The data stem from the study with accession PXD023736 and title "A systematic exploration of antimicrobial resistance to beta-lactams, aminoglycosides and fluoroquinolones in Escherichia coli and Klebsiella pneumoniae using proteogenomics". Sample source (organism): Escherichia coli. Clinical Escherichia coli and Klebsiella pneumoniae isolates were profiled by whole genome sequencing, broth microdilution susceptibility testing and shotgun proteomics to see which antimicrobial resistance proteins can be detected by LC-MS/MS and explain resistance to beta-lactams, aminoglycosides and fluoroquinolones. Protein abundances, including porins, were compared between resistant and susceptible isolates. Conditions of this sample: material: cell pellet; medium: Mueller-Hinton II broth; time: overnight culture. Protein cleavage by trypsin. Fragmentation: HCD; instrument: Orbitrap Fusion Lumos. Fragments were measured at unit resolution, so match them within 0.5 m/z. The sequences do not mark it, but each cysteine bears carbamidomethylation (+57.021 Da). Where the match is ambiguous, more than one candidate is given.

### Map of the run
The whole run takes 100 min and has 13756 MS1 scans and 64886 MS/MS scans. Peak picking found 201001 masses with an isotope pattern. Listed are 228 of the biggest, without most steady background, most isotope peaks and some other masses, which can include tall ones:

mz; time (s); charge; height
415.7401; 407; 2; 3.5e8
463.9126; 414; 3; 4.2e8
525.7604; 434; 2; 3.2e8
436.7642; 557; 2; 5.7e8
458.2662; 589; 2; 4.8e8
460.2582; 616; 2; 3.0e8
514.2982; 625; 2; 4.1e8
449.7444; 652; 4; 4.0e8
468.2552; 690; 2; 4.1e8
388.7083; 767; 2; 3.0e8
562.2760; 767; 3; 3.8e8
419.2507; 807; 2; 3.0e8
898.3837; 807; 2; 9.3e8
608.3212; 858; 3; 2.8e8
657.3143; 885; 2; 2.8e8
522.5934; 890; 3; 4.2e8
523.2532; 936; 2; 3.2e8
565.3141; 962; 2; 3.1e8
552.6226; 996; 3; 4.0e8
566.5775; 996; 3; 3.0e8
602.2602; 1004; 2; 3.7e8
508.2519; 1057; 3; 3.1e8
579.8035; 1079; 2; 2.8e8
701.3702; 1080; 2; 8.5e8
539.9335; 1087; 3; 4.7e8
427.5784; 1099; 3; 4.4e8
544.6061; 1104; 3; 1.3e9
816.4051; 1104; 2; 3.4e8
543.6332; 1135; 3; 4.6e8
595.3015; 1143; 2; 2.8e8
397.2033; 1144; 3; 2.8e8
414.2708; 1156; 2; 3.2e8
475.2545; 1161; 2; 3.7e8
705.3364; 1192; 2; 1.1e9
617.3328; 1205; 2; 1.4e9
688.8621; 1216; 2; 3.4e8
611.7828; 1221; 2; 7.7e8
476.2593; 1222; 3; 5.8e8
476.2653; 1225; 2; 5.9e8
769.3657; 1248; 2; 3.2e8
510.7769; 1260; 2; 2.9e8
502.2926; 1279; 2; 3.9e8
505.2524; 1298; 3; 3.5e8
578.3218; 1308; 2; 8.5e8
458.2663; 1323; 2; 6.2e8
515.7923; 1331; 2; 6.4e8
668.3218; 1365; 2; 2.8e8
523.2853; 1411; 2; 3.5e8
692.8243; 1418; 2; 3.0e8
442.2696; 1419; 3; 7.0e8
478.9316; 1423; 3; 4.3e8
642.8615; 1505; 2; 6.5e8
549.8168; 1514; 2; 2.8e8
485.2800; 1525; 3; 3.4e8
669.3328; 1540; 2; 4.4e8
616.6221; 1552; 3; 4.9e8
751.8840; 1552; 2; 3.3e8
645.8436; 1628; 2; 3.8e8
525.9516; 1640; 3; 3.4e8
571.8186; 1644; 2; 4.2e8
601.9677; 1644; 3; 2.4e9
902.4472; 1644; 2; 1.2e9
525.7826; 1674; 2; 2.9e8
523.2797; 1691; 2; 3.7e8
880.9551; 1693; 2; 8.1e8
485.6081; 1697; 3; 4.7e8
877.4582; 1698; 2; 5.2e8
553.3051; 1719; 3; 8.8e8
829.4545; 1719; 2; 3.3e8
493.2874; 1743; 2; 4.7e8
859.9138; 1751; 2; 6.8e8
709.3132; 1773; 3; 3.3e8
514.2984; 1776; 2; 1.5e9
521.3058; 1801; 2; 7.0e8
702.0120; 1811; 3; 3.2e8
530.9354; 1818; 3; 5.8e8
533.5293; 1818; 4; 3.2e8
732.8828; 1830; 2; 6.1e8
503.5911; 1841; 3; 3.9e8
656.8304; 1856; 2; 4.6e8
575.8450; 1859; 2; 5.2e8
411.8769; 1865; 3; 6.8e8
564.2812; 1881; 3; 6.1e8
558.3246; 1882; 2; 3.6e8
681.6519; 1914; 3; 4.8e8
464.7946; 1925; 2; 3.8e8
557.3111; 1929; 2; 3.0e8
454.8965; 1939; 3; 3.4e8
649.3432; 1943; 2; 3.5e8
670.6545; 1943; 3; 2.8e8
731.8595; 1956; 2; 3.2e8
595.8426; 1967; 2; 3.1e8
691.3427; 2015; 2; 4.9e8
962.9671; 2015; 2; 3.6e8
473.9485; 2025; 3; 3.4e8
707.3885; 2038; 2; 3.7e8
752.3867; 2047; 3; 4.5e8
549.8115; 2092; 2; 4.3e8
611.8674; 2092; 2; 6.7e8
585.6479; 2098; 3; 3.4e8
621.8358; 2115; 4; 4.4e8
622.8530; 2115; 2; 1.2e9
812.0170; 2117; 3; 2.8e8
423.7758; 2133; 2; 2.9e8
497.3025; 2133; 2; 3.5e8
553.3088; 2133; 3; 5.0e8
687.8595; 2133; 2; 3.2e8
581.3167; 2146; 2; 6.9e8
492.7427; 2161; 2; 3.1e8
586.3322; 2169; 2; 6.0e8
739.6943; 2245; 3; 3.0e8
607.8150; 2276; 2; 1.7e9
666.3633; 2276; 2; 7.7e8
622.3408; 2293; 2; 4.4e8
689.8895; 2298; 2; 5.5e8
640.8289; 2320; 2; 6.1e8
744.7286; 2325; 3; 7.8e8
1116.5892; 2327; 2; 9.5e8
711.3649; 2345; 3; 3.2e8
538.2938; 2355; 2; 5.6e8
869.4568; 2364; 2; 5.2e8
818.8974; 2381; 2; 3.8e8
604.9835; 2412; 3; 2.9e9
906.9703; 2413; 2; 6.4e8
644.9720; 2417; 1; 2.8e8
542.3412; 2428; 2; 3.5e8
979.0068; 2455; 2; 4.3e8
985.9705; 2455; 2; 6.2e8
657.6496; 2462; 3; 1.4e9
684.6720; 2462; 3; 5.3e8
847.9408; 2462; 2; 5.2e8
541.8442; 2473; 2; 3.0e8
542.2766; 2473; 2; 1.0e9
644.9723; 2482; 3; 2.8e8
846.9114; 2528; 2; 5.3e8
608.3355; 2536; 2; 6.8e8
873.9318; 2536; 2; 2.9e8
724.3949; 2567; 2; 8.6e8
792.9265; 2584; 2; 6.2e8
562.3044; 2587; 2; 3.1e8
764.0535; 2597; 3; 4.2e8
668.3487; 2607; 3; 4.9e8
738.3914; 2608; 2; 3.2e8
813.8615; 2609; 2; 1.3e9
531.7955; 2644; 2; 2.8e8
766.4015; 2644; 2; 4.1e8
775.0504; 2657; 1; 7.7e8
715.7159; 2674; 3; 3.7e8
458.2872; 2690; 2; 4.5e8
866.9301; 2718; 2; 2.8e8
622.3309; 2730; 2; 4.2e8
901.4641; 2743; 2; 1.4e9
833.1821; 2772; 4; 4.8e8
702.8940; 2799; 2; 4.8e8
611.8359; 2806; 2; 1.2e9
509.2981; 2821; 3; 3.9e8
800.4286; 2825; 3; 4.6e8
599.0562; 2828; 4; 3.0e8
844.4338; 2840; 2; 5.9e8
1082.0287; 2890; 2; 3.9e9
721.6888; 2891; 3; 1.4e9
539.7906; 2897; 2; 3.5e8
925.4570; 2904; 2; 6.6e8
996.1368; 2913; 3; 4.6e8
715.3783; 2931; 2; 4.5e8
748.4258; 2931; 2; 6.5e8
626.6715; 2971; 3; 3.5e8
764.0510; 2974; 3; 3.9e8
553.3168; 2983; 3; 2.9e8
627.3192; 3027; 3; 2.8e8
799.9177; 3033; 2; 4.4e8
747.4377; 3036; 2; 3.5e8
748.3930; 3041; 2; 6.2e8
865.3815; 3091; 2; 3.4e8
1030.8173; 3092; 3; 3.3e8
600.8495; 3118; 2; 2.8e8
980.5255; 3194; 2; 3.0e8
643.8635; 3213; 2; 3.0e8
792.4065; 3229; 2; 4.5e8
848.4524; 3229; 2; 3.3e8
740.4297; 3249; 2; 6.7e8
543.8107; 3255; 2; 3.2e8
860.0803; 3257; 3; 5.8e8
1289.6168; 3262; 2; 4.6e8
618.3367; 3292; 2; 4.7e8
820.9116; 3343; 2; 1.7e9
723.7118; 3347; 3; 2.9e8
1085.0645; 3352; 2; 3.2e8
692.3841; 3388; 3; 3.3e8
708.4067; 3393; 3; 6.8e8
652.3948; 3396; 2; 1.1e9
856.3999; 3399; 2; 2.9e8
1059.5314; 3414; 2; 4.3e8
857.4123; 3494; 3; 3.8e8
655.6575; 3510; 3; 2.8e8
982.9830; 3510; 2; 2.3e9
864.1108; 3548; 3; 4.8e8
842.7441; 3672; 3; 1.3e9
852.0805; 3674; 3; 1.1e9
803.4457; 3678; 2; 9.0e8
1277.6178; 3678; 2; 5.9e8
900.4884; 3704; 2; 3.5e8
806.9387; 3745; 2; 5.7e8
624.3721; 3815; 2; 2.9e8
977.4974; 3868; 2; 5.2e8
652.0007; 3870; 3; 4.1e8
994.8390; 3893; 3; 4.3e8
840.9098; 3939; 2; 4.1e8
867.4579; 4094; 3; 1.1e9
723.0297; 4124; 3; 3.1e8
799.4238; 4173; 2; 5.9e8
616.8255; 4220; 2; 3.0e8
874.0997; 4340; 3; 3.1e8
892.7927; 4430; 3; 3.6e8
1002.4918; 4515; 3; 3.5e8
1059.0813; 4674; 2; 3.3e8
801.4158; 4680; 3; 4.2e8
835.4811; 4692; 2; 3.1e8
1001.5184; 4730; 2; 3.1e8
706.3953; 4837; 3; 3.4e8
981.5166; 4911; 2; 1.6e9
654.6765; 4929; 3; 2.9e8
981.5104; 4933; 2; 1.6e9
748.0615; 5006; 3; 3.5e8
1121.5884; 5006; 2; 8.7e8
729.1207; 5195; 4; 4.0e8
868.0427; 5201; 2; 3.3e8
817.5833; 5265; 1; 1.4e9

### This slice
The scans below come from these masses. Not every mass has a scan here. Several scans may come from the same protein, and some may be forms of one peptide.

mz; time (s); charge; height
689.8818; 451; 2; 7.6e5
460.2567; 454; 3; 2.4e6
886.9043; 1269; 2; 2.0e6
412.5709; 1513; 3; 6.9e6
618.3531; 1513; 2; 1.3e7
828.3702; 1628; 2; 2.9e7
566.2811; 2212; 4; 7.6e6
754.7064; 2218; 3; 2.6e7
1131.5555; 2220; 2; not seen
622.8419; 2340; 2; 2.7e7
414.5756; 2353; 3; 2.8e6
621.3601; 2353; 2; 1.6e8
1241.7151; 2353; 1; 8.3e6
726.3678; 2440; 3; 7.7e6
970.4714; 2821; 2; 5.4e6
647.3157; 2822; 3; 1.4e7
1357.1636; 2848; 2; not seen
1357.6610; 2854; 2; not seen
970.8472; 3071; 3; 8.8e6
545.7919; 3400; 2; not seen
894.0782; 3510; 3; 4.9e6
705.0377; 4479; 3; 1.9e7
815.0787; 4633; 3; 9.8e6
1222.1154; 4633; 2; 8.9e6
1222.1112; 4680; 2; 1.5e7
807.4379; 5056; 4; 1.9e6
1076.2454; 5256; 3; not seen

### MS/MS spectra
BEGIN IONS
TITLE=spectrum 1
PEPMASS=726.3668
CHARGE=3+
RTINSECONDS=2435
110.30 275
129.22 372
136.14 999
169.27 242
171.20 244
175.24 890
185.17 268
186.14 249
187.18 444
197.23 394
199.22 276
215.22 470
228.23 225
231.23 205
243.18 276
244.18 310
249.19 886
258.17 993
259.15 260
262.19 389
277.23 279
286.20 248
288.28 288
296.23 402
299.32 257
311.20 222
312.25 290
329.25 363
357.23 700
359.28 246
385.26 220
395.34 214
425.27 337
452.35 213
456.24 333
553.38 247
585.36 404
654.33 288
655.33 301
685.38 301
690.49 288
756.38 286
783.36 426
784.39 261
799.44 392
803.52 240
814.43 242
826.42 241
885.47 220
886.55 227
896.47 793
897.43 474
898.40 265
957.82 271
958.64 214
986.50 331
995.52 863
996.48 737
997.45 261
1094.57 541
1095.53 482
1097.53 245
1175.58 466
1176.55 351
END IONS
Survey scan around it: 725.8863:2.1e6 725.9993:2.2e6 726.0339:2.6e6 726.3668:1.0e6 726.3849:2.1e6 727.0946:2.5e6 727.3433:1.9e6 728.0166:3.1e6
Fragment annotation: none
Sequence: unknown

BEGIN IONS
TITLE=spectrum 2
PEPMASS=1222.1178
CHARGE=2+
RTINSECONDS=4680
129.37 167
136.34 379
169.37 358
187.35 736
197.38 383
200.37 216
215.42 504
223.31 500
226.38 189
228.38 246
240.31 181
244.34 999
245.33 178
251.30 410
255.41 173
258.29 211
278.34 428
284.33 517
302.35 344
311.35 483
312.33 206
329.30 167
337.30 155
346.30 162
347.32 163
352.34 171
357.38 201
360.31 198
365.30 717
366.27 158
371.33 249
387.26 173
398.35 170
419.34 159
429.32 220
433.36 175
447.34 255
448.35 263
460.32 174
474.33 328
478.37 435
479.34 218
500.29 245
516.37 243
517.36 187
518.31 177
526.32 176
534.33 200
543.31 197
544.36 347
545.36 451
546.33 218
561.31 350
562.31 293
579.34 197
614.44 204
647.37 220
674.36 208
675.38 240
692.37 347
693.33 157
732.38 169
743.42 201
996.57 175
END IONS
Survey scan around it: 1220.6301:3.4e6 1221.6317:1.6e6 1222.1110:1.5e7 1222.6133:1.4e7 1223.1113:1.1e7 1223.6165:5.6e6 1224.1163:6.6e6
Fragment annotation: 136.34 Imm-Y, 187.35 a2, 197.38 b2-H2O, 215.42 b2, 226.38 y2-H2O, 244.34 y2, 284.33 b3-H2O, 302.35 b3, 357.38 y3, 447.34 b4-H2O, 561.31 b5-H2O, 579.34 b5, 614.44 y5, 674.36 b6-H2O, 675.38 b6-NH3, 692.37 b6, 693.33 b6 M+1, 743.42 y6
Sequence: TISYNLPVYNAFGM[Oxidation]IEQEIPK - 90%
From: Curved DNA-binding protein (cbpA, Q7AFV7)

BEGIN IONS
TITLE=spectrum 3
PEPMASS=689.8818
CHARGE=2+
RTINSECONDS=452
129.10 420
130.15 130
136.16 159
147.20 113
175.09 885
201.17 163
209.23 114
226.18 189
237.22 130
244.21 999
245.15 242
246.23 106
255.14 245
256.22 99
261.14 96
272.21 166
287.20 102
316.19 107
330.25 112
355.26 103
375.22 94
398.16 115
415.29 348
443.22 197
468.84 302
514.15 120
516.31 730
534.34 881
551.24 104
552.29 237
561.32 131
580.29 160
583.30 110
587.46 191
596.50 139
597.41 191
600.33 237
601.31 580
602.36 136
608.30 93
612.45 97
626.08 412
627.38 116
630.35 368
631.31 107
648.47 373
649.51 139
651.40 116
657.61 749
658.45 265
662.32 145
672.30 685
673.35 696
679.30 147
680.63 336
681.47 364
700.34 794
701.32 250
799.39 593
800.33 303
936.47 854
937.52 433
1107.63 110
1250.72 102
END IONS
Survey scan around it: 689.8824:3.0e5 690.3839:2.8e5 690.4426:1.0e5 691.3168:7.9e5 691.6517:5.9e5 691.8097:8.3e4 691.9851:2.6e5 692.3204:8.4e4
Fragment annotation: 175.09 y1, 255.14 b3-H2O or y2-NH3, 272.21 y2, 330.25 b4, 443.22 b5, 468.84 y8++, 514.15 y4, 552.29 a6, 580.29 b6, 583.30 y5-H2O, 597.41 y11++, 601.31 y5, 602.36 y5 M+1, 626.08 y12++, 651.40 a7, 662.32 b7-NH3, 679.30 b7, 680.63 prec-H2O++, 700.34 y6, 701.32 y6 M+1, 799.39 y7, 800.33 y7 M+1, 936.47 y8, 937.52 y8 M+1, 1107.63 b11, 1250.72 y12
Sequence: KGSGIHVVSNQPR - 99%
From: Exu regulon transcriptional regulator (exuR, P0ACL3)

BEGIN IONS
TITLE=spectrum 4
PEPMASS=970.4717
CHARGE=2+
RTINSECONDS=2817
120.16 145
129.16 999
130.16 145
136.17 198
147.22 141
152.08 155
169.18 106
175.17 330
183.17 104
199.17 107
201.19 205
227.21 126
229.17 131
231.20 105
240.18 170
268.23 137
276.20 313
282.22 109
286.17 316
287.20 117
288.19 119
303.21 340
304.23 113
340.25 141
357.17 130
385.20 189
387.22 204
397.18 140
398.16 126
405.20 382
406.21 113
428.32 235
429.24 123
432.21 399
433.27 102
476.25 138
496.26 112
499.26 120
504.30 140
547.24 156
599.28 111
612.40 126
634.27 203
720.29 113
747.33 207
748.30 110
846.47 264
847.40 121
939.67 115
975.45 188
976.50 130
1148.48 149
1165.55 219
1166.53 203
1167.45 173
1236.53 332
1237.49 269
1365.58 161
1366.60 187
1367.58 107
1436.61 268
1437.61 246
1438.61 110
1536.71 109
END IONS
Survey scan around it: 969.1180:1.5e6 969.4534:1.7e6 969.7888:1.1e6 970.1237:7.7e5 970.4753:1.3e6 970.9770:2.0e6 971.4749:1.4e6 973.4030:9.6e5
Fragment annotation: 175.17 y1, 276.20 b2, 286.17 y2-NH3, 303.21 y2, 387.22 b3-H2O, 405.20 b3, 406.21 b3 M+1, 432.21 y3, 433.27 y3 M+1, 476.25 a4, 504.30 b4, 547.24 y4, 634.27 y5, 747.33 y6, 748.30 y6 M+1, 846.47 y7, 847.40 y7 M+1, 975.45 y8, 976.50 y8 M+1, 1148.48 y9-NH3, 1165.55 y9, 1166.53 y9 M+1, 1236.53 y10, 1237.49 y10 M+1, 1365.58 y11, 1436.61 y12, 1437.61 y12 M+1
Sequence: FKEVAEAW[Trp->Kynurenin]EVLSDEQR - 90%
From: Curved DNA-binding protein (cbpA, Q7AFV7)

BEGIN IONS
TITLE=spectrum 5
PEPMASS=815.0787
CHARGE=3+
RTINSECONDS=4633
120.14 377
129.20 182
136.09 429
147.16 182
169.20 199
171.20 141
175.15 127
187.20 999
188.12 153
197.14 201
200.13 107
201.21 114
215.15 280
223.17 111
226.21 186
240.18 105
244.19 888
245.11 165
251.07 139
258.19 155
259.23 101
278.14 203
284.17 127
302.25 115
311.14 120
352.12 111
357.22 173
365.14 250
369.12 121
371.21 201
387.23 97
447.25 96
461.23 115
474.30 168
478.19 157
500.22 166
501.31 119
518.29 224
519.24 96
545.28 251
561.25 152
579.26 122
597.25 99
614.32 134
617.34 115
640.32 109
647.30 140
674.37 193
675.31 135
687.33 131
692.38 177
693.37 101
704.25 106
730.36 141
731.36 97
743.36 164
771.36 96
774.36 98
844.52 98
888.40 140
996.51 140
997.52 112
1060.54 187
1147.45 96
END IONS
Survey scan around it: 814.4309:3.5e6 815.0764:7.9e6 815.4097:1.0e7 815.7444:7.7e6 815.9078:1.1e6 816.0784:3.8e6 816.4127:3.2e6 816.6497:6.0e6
The same neutral mass as scan 2, at another charge. Recurring here: that scan's b2, b3, b5, b6, y2, y3, y5 and y6.
Fragment annotation: 120.14 Imm-F, 136.09 Imm-Y, 147.16 y1, 187.20 a2, 197.14 b2-H2O, 215.15 b2, 226.21 y2-H2O, 244.19 y2, 284.17 b3-H2O, 302.25 b3, 357.22 y3, 447.25 b4-H2O, 561.25 b5-H2O, 579.26 b5, 614.32 y5, 640.32 y11++, 674.37 b6-H2O, 692.38 b6, 693.37 b6 M+1, 743.36 y6, 888.40 b8, 1060.54 y9
Sequence: TISYNLPVYNAFGM[Oxidation]IEQEIPK - 99%
From: Curved DNA-binding protein (cbpA, Q7AFV7)

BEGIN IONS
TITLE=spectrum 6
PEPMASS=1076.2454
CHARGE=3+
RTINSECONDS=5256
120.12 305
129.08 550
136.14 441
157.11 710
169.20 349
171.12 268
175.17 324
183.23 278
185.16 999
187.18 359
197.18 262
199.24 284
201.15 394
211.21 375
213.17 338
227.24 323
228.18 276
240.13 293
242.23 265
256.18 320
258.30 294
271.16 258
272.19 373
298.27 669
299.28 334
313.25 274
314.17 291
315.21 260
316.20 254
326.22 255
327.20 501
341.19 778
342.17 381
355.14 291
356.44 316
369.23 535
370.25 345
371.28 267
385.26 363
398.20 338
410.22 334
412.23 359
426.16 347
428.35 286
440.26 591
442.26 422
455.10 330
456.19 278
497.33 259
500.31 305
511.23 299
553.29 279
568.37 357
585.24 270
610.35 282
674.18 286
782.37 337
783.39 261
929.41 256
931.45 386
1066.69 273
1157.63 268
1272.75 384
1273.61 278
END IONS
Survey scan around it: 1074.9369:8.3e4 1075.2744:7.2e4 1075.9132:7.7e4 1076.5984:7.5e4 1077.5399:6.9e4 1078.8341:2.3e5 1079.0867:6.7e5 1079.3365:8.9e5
Fragment annotation: 129.08 y1-H2O, 157.11 a2, 185.16 b2, 298.27 b3, 369.23 b4, 428.35 y4-H2O, 440.26 b5, 511.23 b6, 568.37 b7, 782.37 y21+++, 931.45 y8
Sequence: AILAAAGIAEDVKISELSEGQIDTLRDEVAK isolated at M+1 - 70%; or AILAAAGIAEDVKISELSEGQ[Deamidated]IDTLRDEVAK - 15%; or none of these - 15%
From: Small ribosomal subunit protein uS13 (rpsM, P0A7T1)

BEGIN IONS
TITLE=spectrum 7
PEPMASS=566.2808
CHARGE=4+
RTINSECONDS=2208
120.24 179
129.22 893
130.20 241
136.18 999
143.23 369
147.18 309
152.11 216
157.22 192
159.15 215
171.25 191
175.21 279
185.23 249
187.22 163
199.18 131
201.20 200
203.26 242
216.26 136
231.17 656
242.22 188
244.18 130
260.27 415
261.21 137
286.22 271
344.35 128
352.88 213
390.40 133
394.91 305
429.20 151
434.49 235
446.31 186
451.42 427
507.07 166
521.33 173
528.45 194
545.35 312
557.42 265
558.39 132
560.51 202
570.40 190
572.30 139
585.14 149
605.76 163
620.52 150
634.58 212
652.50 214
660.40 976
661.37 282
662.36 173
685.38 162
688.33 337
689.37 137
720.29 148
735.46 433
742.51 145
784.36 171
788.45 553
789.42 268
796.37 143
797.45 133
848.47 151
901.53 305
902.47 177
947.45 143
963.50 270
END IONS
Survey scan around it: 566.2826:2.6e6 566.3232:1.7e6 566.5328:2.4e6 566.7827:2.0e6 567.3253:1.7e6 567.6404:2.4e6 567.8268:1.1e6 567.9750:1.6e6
Fragment annotation: 129.22 y1-H2O, 136.18 Imm-Y, 147.18 y1, 242.22 y2-H2O, 260.27 y2, 560.51 y10++, 572.30 b9++, 652.50 y12++, 688.33 y6, 689.37 y6 M+1, 796.37 b6
Sequence: M[Oxidation]ELKDYYAIM[Oxidation]GVKPTDDLK - 99%
From: Curved DNA-binding protein (cbpA, Q7AFV7)

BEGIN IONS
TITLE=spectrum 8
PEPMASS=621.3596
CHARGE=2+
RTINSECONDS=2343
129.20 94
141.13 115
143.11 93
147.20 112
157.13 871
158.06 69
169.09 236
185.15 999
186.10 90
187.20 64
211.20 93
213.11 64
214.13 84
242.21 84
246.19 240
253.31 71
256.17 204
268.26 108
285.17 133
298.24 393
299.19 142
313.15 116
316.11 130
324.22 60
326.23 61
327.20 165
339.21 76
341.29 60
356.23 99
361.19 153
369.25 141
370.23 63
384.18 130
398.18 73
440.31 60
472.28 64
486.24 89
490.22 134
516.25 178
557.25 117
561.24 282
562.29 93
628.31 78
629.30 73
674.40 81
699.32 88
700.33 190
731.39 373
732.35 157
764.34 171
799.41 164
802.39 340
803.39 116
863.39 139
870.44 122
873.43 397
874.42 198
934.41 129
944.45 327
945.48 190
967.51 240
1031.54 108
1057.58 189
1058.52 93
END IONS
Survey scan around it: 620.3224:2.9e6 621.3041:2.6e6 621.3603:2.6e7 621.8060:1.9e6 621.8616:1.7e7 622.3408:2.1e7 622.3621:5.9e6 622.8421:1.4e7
Fragment annotation: 147.20 y1, 157.13 a2, 185.15 b2, 246.19 y2, 298.24 b3, 341.29 a4, 361.19 y3, 369.25 b4, 440.31 b5, 472.28 y4-H2O, 490.22 y4, 561.24 y5, 562.29 y5 M+1, 674.40 y6, 731.39 y7, 732.35 y7 M+1, 802.39 y8, 803.39 y8 M+1, 873.43 y9, 874.42 y9 M+1, 944.45 y10, 945.48 y10 M+1, 1057.58 y11, 1058.52 y11 M+1
Sequence: AILAAAGIAEDVK - 99%
From: Small ribosomal subunit protein uS13 (rpsM, P0A7T1)

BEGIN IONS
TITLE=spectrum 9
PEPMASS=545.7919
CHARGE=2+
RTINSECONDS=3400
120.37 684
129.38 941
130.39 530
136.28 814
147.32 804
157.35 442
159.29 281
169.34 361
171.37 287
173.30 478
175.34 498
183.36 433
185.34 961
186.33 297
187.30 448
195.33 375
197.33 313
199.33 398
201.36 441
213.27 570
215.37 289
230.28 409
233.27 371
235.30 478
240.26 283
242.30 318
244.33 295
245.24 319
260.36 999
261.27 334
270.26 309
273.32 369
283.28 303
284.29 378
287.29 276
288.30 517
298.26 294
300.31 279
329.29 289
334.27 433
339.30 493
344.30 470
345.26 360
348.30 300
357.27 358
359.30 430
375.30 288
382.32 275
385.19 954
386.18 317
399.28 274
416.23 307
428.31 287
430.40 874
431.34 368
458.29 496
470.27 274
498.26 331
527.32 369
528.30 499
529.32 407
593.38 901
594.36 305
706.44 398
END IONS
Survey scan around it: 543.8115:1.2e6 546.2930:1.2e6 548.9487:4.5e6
Fragment annotation: 136.28 Imm-Y, 147.32 y1, 213.27 b2, 242.30 a3 or y2-H2O, 260.36 y2, 270.26 b3, 359.30 y3, 385.19 b4, 386.18 b4 M+1, 430.40 y4, 470.27 a5, 498.26 b5, 593.38 y5, 594.36 y5 M+1, 706.44 y6
Sequence: [Gln->pyro-Glu]-QTGDLYAVLK - 99%
From: Curved DNA-binding protein (cbpA, Q7AFV7)

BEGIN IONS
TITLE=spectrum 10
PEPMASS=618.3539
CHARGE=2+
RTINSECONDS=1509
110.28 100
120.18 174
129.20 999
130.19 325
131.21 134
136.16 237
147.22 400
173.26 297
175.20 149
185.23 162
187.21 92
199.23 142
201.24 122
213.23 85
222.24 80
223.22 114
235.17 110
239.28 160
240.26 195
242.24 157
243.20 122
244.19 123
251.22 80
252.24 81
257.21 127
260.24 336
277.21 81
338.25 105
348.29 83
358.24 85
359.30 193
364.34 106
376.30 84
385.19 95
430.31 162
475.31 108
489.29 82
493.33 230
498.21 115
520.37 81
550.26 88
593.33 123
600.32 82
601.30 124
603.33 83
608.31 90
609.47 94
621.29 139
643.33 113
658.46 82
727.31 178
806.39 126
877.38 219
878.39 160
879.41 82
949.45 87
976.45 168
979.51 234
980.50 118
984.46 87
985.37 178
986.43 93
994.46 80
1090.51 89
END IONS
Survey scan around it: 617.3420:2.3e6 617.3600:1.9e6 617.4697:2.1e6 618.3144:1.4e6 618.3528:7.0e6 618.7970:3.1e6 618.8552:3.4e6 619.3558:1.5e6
Compared with scan 9, this peptide measures about 145.12 Da heavier. Shared peaks include that scan's y1, y2, y3, y4 and y5. Moved by the same mass: that scan's b2 to 358.24 (b3 here), b5 to 643.33 (b6 here).
Fragment annotation: 129.20 y1-H2O, 136.16 Imm-Y, 147.22 y1, 242.24 y2-H2O, 257.21 b2, 260.24 y2, 358.24 b3, 359.30 y3, 430.31 y4, 593.33 y5, 609.47 prec-H2O++, 643.33 b6, 806.39 b7, 877.38 b8, 976.45 b9, 979.51 y9, 980.50 y9 M+1
Sequence: KQTGDLYAVLK - 99%
From: Curved DNA-binding protein (cbpA, Q7AFV7)

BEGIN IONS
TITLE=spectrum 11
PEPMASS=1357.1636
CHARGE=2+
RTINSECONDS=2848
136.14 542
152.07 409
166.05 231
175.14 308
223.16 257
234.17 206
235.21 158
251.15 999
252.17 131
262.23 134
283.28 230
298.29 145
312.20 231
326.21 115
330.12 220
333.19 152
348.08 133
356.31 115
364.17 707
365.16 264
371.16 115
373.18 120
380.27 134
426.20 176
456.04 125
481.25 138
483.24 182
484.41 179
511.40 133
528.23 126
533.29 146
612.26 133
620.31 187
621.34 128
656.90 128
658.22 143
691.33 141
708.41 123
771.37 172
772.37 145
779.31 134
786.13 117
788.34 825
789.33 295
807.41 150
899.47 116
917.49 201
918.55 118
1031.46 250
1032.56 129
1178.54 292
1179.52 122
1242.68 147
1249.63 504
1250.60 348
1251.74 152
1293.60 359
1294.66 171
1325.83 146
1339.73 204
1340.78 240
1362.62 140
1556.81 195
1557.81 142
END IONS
Fragment annotation: 175.14 y1, 223.16 a2, 251.15 b2, 262.23 y2, 333.19 y3, 364.17 b3, 483.24 a4, 511.40 b4, 533.29 y5, 620.31 y6, 658.22 b5, 691.33 y7, 771.37 y8-NH3, 772.37 b7, 788.34 y8, 789.33 y8 M+1, 899.47 y9-H2O, 917.49 y9, 918.55 y9 M+1, 1031.46 y10, 1032.56 y10 M+1, 1178.54 y11, 1179.52 y11 M+1, 1249.63 y12, 1250.60 y12 M+1, 1362.62 y13, 1556.81 y15, 1557.81 y15 M+1
Sequence: IHLFM[Oxidation]GGVGNDGHIAFNEPASSLASR - 99%
From: Glucosamine-6-phosphate deaminase (nagB, P0A760)

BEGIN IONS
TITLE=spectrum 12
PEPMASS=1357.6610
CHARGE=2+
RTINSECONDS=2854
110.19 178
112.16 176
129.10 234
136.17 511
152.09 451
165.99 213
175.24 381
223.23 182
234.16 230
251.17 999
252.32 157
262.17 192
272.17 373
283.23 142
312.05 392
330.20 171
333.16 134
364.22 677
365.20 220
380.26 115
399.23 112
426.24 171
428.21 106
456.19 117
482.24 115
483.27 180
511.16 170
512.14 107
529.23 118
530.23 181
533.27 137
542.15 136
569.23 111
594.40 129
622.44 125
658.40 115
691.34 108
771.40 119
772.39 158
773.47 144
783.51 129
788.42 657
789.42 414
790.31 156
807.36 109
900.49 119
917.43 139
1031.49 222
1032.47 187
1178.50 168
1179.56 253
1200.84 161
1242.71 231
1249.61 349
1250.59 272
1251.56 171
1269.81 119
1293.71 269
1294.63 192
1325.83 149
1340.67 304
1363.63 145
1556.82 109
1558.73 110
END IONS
Fragment annotation: 110.19 Imm-H, 175.24 y1, 223.23 a2, 234.16 b2-NH3, 251.17 b2, 262.17 y2, 333.16 y3, 364.22 b3, 365.20 b3 M+1, 483.27 a4, 511.16 b4, 533.27 y5, 658.40 b5, 691.34 y7, 771.40 y8-NH3, 772.39 b7, 788.42 y8, 789.42 y8 M+1, 900.49 a9 or y9-NH3, 917.43 y9, 1031.49 y10, 1178.50 y11, 1249.61 y12, 1250.59 y12 M+1, 1556.82 y15
Sequence: IHLFM[Oxidation]GGVGNDGHIAFNEPASSLASR isolated at M+1 - 75%; or IHLFM[Oxidation]GGVGNDGHIAFN[Deamidated]EPASSLASR - 20%
From: Glucosamine-6-phosphate deaminase (nagB, P0A760)

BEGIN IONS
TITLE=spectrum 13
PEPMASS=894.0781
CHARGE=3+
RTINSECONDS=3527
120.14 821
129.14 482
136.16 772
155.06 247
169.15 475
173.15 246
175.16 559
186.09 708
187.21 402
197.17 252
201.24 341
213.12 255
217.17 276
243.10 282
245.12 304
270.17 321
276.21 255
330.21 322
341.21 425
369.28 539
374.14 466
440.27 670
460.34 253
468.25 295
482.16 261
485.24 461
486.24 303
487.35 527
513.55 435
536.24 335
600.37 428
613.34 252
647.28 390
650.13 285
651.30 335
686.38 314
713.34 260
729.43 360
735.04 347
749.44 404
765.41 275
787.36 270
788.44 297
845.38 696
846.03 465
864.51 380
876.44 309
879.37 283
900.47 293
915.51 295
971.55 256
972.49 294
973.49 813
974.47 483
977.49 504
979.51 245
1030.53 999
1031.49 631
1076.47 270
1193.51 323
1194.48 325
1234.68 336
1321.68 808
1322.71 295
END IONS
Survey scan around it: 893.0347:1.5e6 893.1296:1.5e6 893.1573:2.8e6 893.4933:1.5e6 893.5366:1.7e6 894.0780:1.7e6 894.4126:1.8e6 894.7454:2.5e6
Fragment annotation: 120.14 Imm-F, 136.16 Imm-Y, 175.16 y1, 374.14 y3, 440.27 b8++, 487.35 y4, 536.24 b5, 600.37 y5, 651.30 b6, 729.43 y6, 765.41 b7, 876.44 y7, 879.37 b8, 973.49 y8, 974.47 y8 M+1, 1030.53 y9, 1031.49 y9 M+1, 1193.51 y10
Sequence: HQQAADNNM[Oxidation]EFANYGPFELLQAR - 99%
From: Exu regulon transcriptional regulator (exuR, P0ACL3)

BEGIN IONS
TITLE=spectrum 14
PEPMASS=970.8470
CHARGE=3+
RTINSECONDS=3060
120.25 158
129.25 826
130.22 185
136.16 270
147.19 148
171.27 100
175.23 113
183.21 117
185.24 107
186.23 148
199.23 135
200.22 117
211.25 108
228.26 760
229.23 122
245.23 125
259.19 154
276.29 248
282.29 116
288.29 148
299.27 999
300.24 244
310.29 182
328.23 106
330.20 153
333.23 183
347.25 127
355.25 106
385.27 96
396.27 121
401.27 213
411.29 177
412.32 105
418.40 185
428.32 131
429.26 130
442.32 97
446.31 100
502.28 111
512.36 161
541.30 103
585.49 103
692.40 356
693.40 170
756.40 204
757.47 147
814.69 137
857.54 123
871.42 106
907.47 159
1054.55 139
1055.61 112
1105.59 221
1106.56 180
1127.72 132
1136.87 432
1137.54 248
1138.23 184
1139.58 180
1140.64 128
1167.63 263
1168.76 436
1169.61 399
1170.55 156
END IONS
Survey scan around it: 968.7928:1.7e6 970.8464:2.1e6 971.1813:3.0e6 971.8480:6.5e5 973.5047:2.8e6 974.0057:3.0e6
Fragment annotation: 120.25 Imm-F, 129.25 y1-H2O, 136.16 Imm-Y, 147.19 y1, 228.26 b2, 299.27 b3, 310.29 y2, 330.20 y5++, 411.29 y3, 428.32 b4-H2O, 446.31 b4, 512.36 y4, 585.49 y11++, 756.40 y6, 814.69 b15++, 857.54 y7, 871.42 b16++ or y24+++, 1054.55 y10-H2O, 1055.61 y10-H2O M+1, 1168.76 y22++, 1169.61 y11, 1170.55 y11 M+1
Sequence: INAFKPTADRPFVLGLPTGGTPM[Oxidation]TTYK isolated at M+1 - 98%
From: Glucosamine-6-phosphate deaminase (nagB, P0A760)

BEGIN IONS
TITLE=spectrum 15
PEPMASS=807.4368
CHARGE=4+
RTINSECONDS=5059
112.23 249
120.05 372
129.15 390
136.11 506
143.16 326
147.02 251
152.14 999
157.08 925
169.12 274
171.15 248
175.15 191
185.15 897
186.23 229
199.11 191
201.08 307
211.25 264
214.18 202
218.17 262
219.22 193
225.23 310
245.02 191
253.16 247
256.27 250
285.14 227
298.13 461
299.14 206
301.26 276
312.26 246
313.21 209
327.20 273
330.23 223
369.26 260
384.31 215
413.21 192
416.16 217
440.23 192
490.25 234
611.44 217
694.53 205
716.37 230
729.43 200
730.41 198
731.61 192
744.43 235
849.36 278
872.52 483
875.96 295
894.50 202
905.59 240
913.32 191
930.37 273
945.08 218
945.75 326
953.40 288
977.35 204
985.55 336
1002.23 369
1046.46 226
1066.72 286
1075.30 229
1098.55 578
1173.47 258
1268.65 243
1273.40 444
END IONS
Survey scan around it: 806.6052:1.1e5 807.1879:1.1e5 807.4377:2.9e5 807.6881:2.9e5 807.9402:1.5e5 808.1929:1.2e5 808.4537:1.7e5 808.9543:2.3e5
Fragment annotation: 129.15 y1-H2O, 147.02 y1, 157.08 a2, 185.15 b2, 218.17 y2, 298.13 b3, 369.26 b4, 440.23 b5, 744.43 y20+++, 849.36 y23+++, 945.75 y17++, 953.40 y27+++, 1002.23 y18++, 1046.46 y9, 1173.47 y21++, 1273.40 y23++
Sequence: AILAAAGIAEDVKISELSEGQIDTLRDEVAK isolated at M+1 - 35%; or none of these - 65%
From: Small ribosomal subunit protein uS13 (rpsM, P0A7T1), if the peptide is right

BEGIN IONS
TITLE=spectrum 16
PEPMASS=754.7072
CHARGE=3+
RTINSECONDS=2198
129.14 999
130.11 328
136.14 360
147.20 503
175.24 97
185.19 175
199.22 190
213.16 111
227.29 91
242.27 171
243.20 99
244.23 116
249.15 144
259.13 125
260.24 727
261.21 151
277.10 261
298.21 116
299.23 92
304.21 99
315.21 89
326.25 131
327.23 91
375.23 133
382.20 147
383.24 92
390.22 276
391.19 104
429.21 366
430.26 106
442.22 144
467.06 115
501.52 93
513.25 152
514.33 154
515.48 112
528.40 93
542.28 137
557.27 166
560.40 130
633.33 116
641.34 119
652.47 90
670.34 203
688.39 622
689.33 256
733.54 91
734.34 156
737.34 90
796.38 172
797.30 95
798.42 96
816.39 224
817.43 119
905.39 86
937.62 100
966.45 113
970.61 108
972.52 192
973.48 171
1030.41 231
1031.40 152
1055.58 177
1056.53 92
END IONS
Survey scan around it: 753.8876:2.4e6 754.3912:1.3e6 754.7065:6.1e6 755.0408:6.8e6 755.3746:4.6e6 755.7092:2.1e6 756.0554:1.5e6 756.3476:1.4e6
The same neutral mass as scan 7, in a different charge state and at about the same time. Shared peaks include scan 7's b6, y1, y2, y6, y10++ and y12++.
Fragment annotation: 129.14 y1-H2O, 136.14 Imm-Y, 147.20 y1, 249.15 a2, 259.13 b2-H2O, 260.24 y2, 277.10 b2, 375.23 y3, 390.22 b3, 391.19 b3 M+1, 560.40 y10++, 633.33 b5, 652.47 y12++, 670.34 y6-H2O, 688.39 y6, 689.33 y6 M+1, 796.38 b6, 797.30 b6 M+1, 798.42 y7-H2O, 816.39 y7, 817.43 y7 M+1, 972.52 y9, 1030.41 b8, 1031.40 b8 M+1
Sequence: M[Oxidation]ELKDYYAIM[Oxidation]GVKPTDDLK - 99%
From: Curved DNA-binding protein (cbpA, Q7AFV7)

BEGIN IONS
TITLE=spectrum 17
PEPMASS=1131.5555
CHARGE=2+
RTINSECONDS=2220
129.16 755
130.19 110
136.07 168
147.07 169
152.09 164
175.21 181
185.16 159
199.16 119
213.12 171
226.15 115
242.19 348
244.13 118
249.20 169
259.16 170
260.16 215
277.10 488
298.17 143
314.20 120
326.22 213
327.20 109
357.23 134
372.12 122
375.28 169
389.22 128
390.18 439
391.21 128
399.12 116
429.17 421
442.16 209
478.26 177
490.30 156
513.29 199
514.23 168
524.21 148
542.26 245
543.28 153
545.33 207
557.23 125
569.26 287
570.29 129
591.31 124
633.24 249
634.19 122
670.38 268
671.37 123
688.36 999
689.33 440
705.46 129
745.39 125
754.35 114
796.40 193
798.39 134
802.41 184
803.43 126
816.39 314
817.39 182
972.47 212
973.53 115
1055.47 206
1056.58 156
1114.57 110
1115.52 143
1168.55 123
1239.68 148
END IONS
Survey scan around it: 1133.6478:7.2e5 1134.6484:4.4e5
Same neutral mass as scan 7, at another charge and at about the same time. Recurring here: scan 7's b6, y1, y2 and y6.
Fragment annotation: 129.16 y1-H2O, 136.07 Imm-Y, 147.07 y1, 242.19 y2-H2O, 259.16 b2-H2O, 260.16 y2, 277.10 b2, 357.23 y3-H2O, 372.12 b3-H2O, 375.28 y3, 390.18 b3, 391.21 b3 M+1, 490.30 y4 or a4, 591.31 y5, 633.24 b5, 634.19 b5 M+1, 670.38 y6-H2O, 671.37 y6-H2O M+1, 688.36 y6, 689.33 y6 M+1, 796.40 b6, 798.39 y7-H2O, 816.39 y7, 817.39 y7 M+1, 972.47 y9, 973.53 y9 M+1, 1115.52 a9
Sequence: M[Oxidation]ELKDYYAIM[Oxidation]GVKPTDDLK - 99%
From: Curved DNA-binding protein (cbpA, Q7AFV7)

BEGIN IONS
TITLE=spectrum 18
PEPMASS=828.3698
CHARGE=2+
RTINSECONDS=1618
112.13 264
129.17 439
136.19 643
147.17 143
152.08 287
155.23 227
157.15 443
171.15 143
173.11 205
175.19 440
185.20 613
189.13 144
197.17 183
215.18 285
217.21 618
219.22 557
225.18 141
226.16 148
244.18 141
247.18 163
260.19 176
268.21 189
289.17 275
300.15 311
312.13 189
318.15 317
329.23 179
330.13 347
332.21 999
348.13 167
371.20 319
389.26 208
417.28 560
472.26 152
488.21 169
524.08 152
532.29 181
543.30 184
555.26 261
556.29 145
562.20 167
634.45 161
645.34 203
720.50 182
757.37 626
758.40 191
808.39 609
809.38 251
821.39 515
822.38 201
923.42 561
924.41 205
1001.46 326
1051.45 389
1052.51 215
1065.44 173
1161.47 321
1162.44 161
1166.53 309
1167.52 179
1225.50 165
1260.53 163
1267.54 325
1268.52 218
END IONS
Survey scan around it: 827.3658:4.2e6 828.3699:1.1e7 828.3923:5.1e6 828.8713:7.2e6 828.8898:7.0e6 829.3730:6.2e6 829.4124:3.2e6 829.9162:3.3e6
Fragment annotation: 129.17 y1-H2O, 147.17 y1, 157.15 a2, 185.20 b2, 260.19 y2, 332.21 b3, 389.26 y3, 821.39 y7, 822.38 y7 M+1, 1001.46 b9-H2O, 1065.44 y9, 1225.50 y10, 1267.54 b11, 1268.52 b11 M+1
Sequence: AIM[Oxidation]VCDEPSTM[Oxidation]ELK - 99%
From: Glucosamine-6-phosphate deaminase (nagB, P0A760)

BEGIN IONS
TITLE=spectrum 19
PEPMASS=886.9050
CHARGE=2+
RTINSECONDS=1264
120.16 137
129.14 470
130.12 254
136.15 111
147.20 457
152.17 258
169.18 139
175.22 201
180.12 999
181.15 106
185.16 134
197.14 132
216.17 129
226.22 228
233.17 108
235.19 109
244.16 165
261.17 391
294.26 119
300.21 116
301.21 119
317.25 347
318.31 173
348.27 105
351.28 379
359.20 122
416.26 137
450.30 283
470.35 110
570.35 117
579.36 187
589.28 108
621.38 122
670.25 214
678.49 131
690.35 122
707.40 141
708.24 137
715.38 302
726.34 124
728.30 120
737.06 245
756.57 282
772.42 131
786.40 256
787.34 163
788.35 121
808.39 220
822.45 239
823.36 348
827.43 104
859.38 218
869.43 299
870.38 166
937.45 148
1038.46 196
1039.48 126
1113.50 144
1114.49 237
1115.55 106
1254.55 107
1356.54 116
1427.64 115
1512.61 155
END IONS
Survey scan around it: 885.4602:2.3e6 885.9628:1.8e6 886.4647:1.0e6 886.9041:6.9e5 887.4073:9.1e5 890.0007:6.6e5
Fragment annotation: 120.16 Imm-F, 129.14 y1-H2O, 147.20 y1, 233.17 a2, 261.17 b2, 294.26 y2, 348.27 b3, 351.28 y3, 450.30 y4, 579.36 y5, 589.28 b6-NH3, 690.35 y6-NH3, 707.40 y6, 808.39 y7, 937.45 y8, 1038.46 y9, 1039.48 y9 M+1, 1254.55 y11, 1512.61 y14
Sequence: IM[Oxidation]SGNSETETQEVGFK - 99%
From: Putative galactitol utilization operon repressor (gatR, P36930)

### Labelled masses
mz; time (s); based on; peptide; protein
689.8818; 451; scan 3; KGSGIHVVSNQPR; exuR
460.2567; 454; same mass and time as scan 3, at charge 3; KGSGIHVVSNQPR; exuR
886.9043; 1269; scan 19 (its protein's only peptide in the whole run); IM[Oxidation]SGNSETETQEVGFK; gatR (rests on one peptide)
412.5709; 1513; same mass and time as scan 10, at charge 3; KQTGDLYAVLK; cbpA
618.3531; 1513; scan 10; KQTGDLYAVLK; cbpA
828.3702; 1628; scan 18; AIM[Oxidation]VCDEPSTM[Oxidation]ELK; nagB
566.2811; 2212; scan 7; M[Oxidation]ELKDYYAIM[Oxidation]GVKPTDDLK; cbpA
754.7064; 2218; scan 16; M[Oxidation]ELKDYYAIM[Oxidation]GVKPTDDLK; cbpA
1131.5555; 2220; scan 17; M[Oxidation]ELKDYYAIM[Oxidation]GVKPTDDLK; cbpA
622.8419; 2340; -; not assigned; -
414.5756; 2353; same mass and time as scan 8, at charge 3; AILAAAGIAEDVK; rpsM
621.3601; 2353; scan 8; AILAAAGIAEDVK; rpsM
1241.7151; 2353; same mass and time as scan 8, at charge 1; AILAAAGIAEDVK; rpsM
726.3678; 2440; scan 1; not assigned; -
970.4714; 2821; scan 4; FKEVAEAW[Trp->Kynurenin]EVLSDEQR; cbpA
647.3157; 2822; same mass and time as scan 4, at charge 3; FKEVAEAW[Trp->Kynurenin]EVLSDEQR; cbpA
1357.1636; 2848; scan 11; IHLFM[Oxidation]GGVGNDGHIAFNEPASSLASR; nagB
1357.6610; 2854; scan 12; IHLFM[Oxidation]GGVGNDGHIAFNEPASSLASR isolated at M+1 (uncertain); nagB
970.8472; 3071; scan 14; INAFKPTADRPFVLGLPTGGTPM[Oxidation]TTYK isolated at M+1; nagB
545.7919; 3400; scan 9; [Gln->pyro-Glu]-QTGDLYAVLK; cbpA
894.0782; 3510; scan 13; HQQAADNNM[Oxidation]EFANYGPFELLQAR; exuR
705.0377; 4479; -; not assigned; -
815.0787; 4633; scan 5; TISYNLPVYNAFGM[Oxidation]IEQEIPK; cbpA
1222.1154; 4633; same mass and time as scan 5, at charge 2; TISYNLPVYNAFGM[Oxidation]IEQEIPK; cbpA
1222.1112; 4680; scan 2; TISYNLPVYNAFGM[Oxidation]IEQEIPK; cbpA
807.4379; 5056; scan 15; AILAAAGIAEDVKISELSEGQIDTLRDEVAK isolated at M+1 (only a guess); rpsM, if the peptide is right
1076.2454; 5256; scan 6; AILAAAGIAEDVKISELSEGQIDTLRDEVAK isolated at M+1 (uncertain); rpsM

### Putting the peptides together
- Scans 2, 4, 5, 7, 9, 10, 16 and 17: 5 peptides of Curved DNA-binding protein (cbpA, Q7AFV7). These scans cover residues 1-19, 46-61, 138-158 and 262-272 of its 306 residues.
- Scans 3 and 13: 2 peptides of Exu regulon transcriptional regulator (exuR, P0ACL3). These scans cover residues 66-101 of its 258 residues.
- Scans 6 and 8: 2 peptides of Small ribosomal subunit protein uS13 (rpsM, P0A7T1). These scans cover residues 32-62 of its 118 residues. Scan 15 may belong here too.
- Scans 11, 12, 14 and 18: 3 peptides of Glucosamine-6-phosphate deaminase (nagB, P0A760). These scans cover residues 24-50, 131-156 and 235-248 of its 266 residues.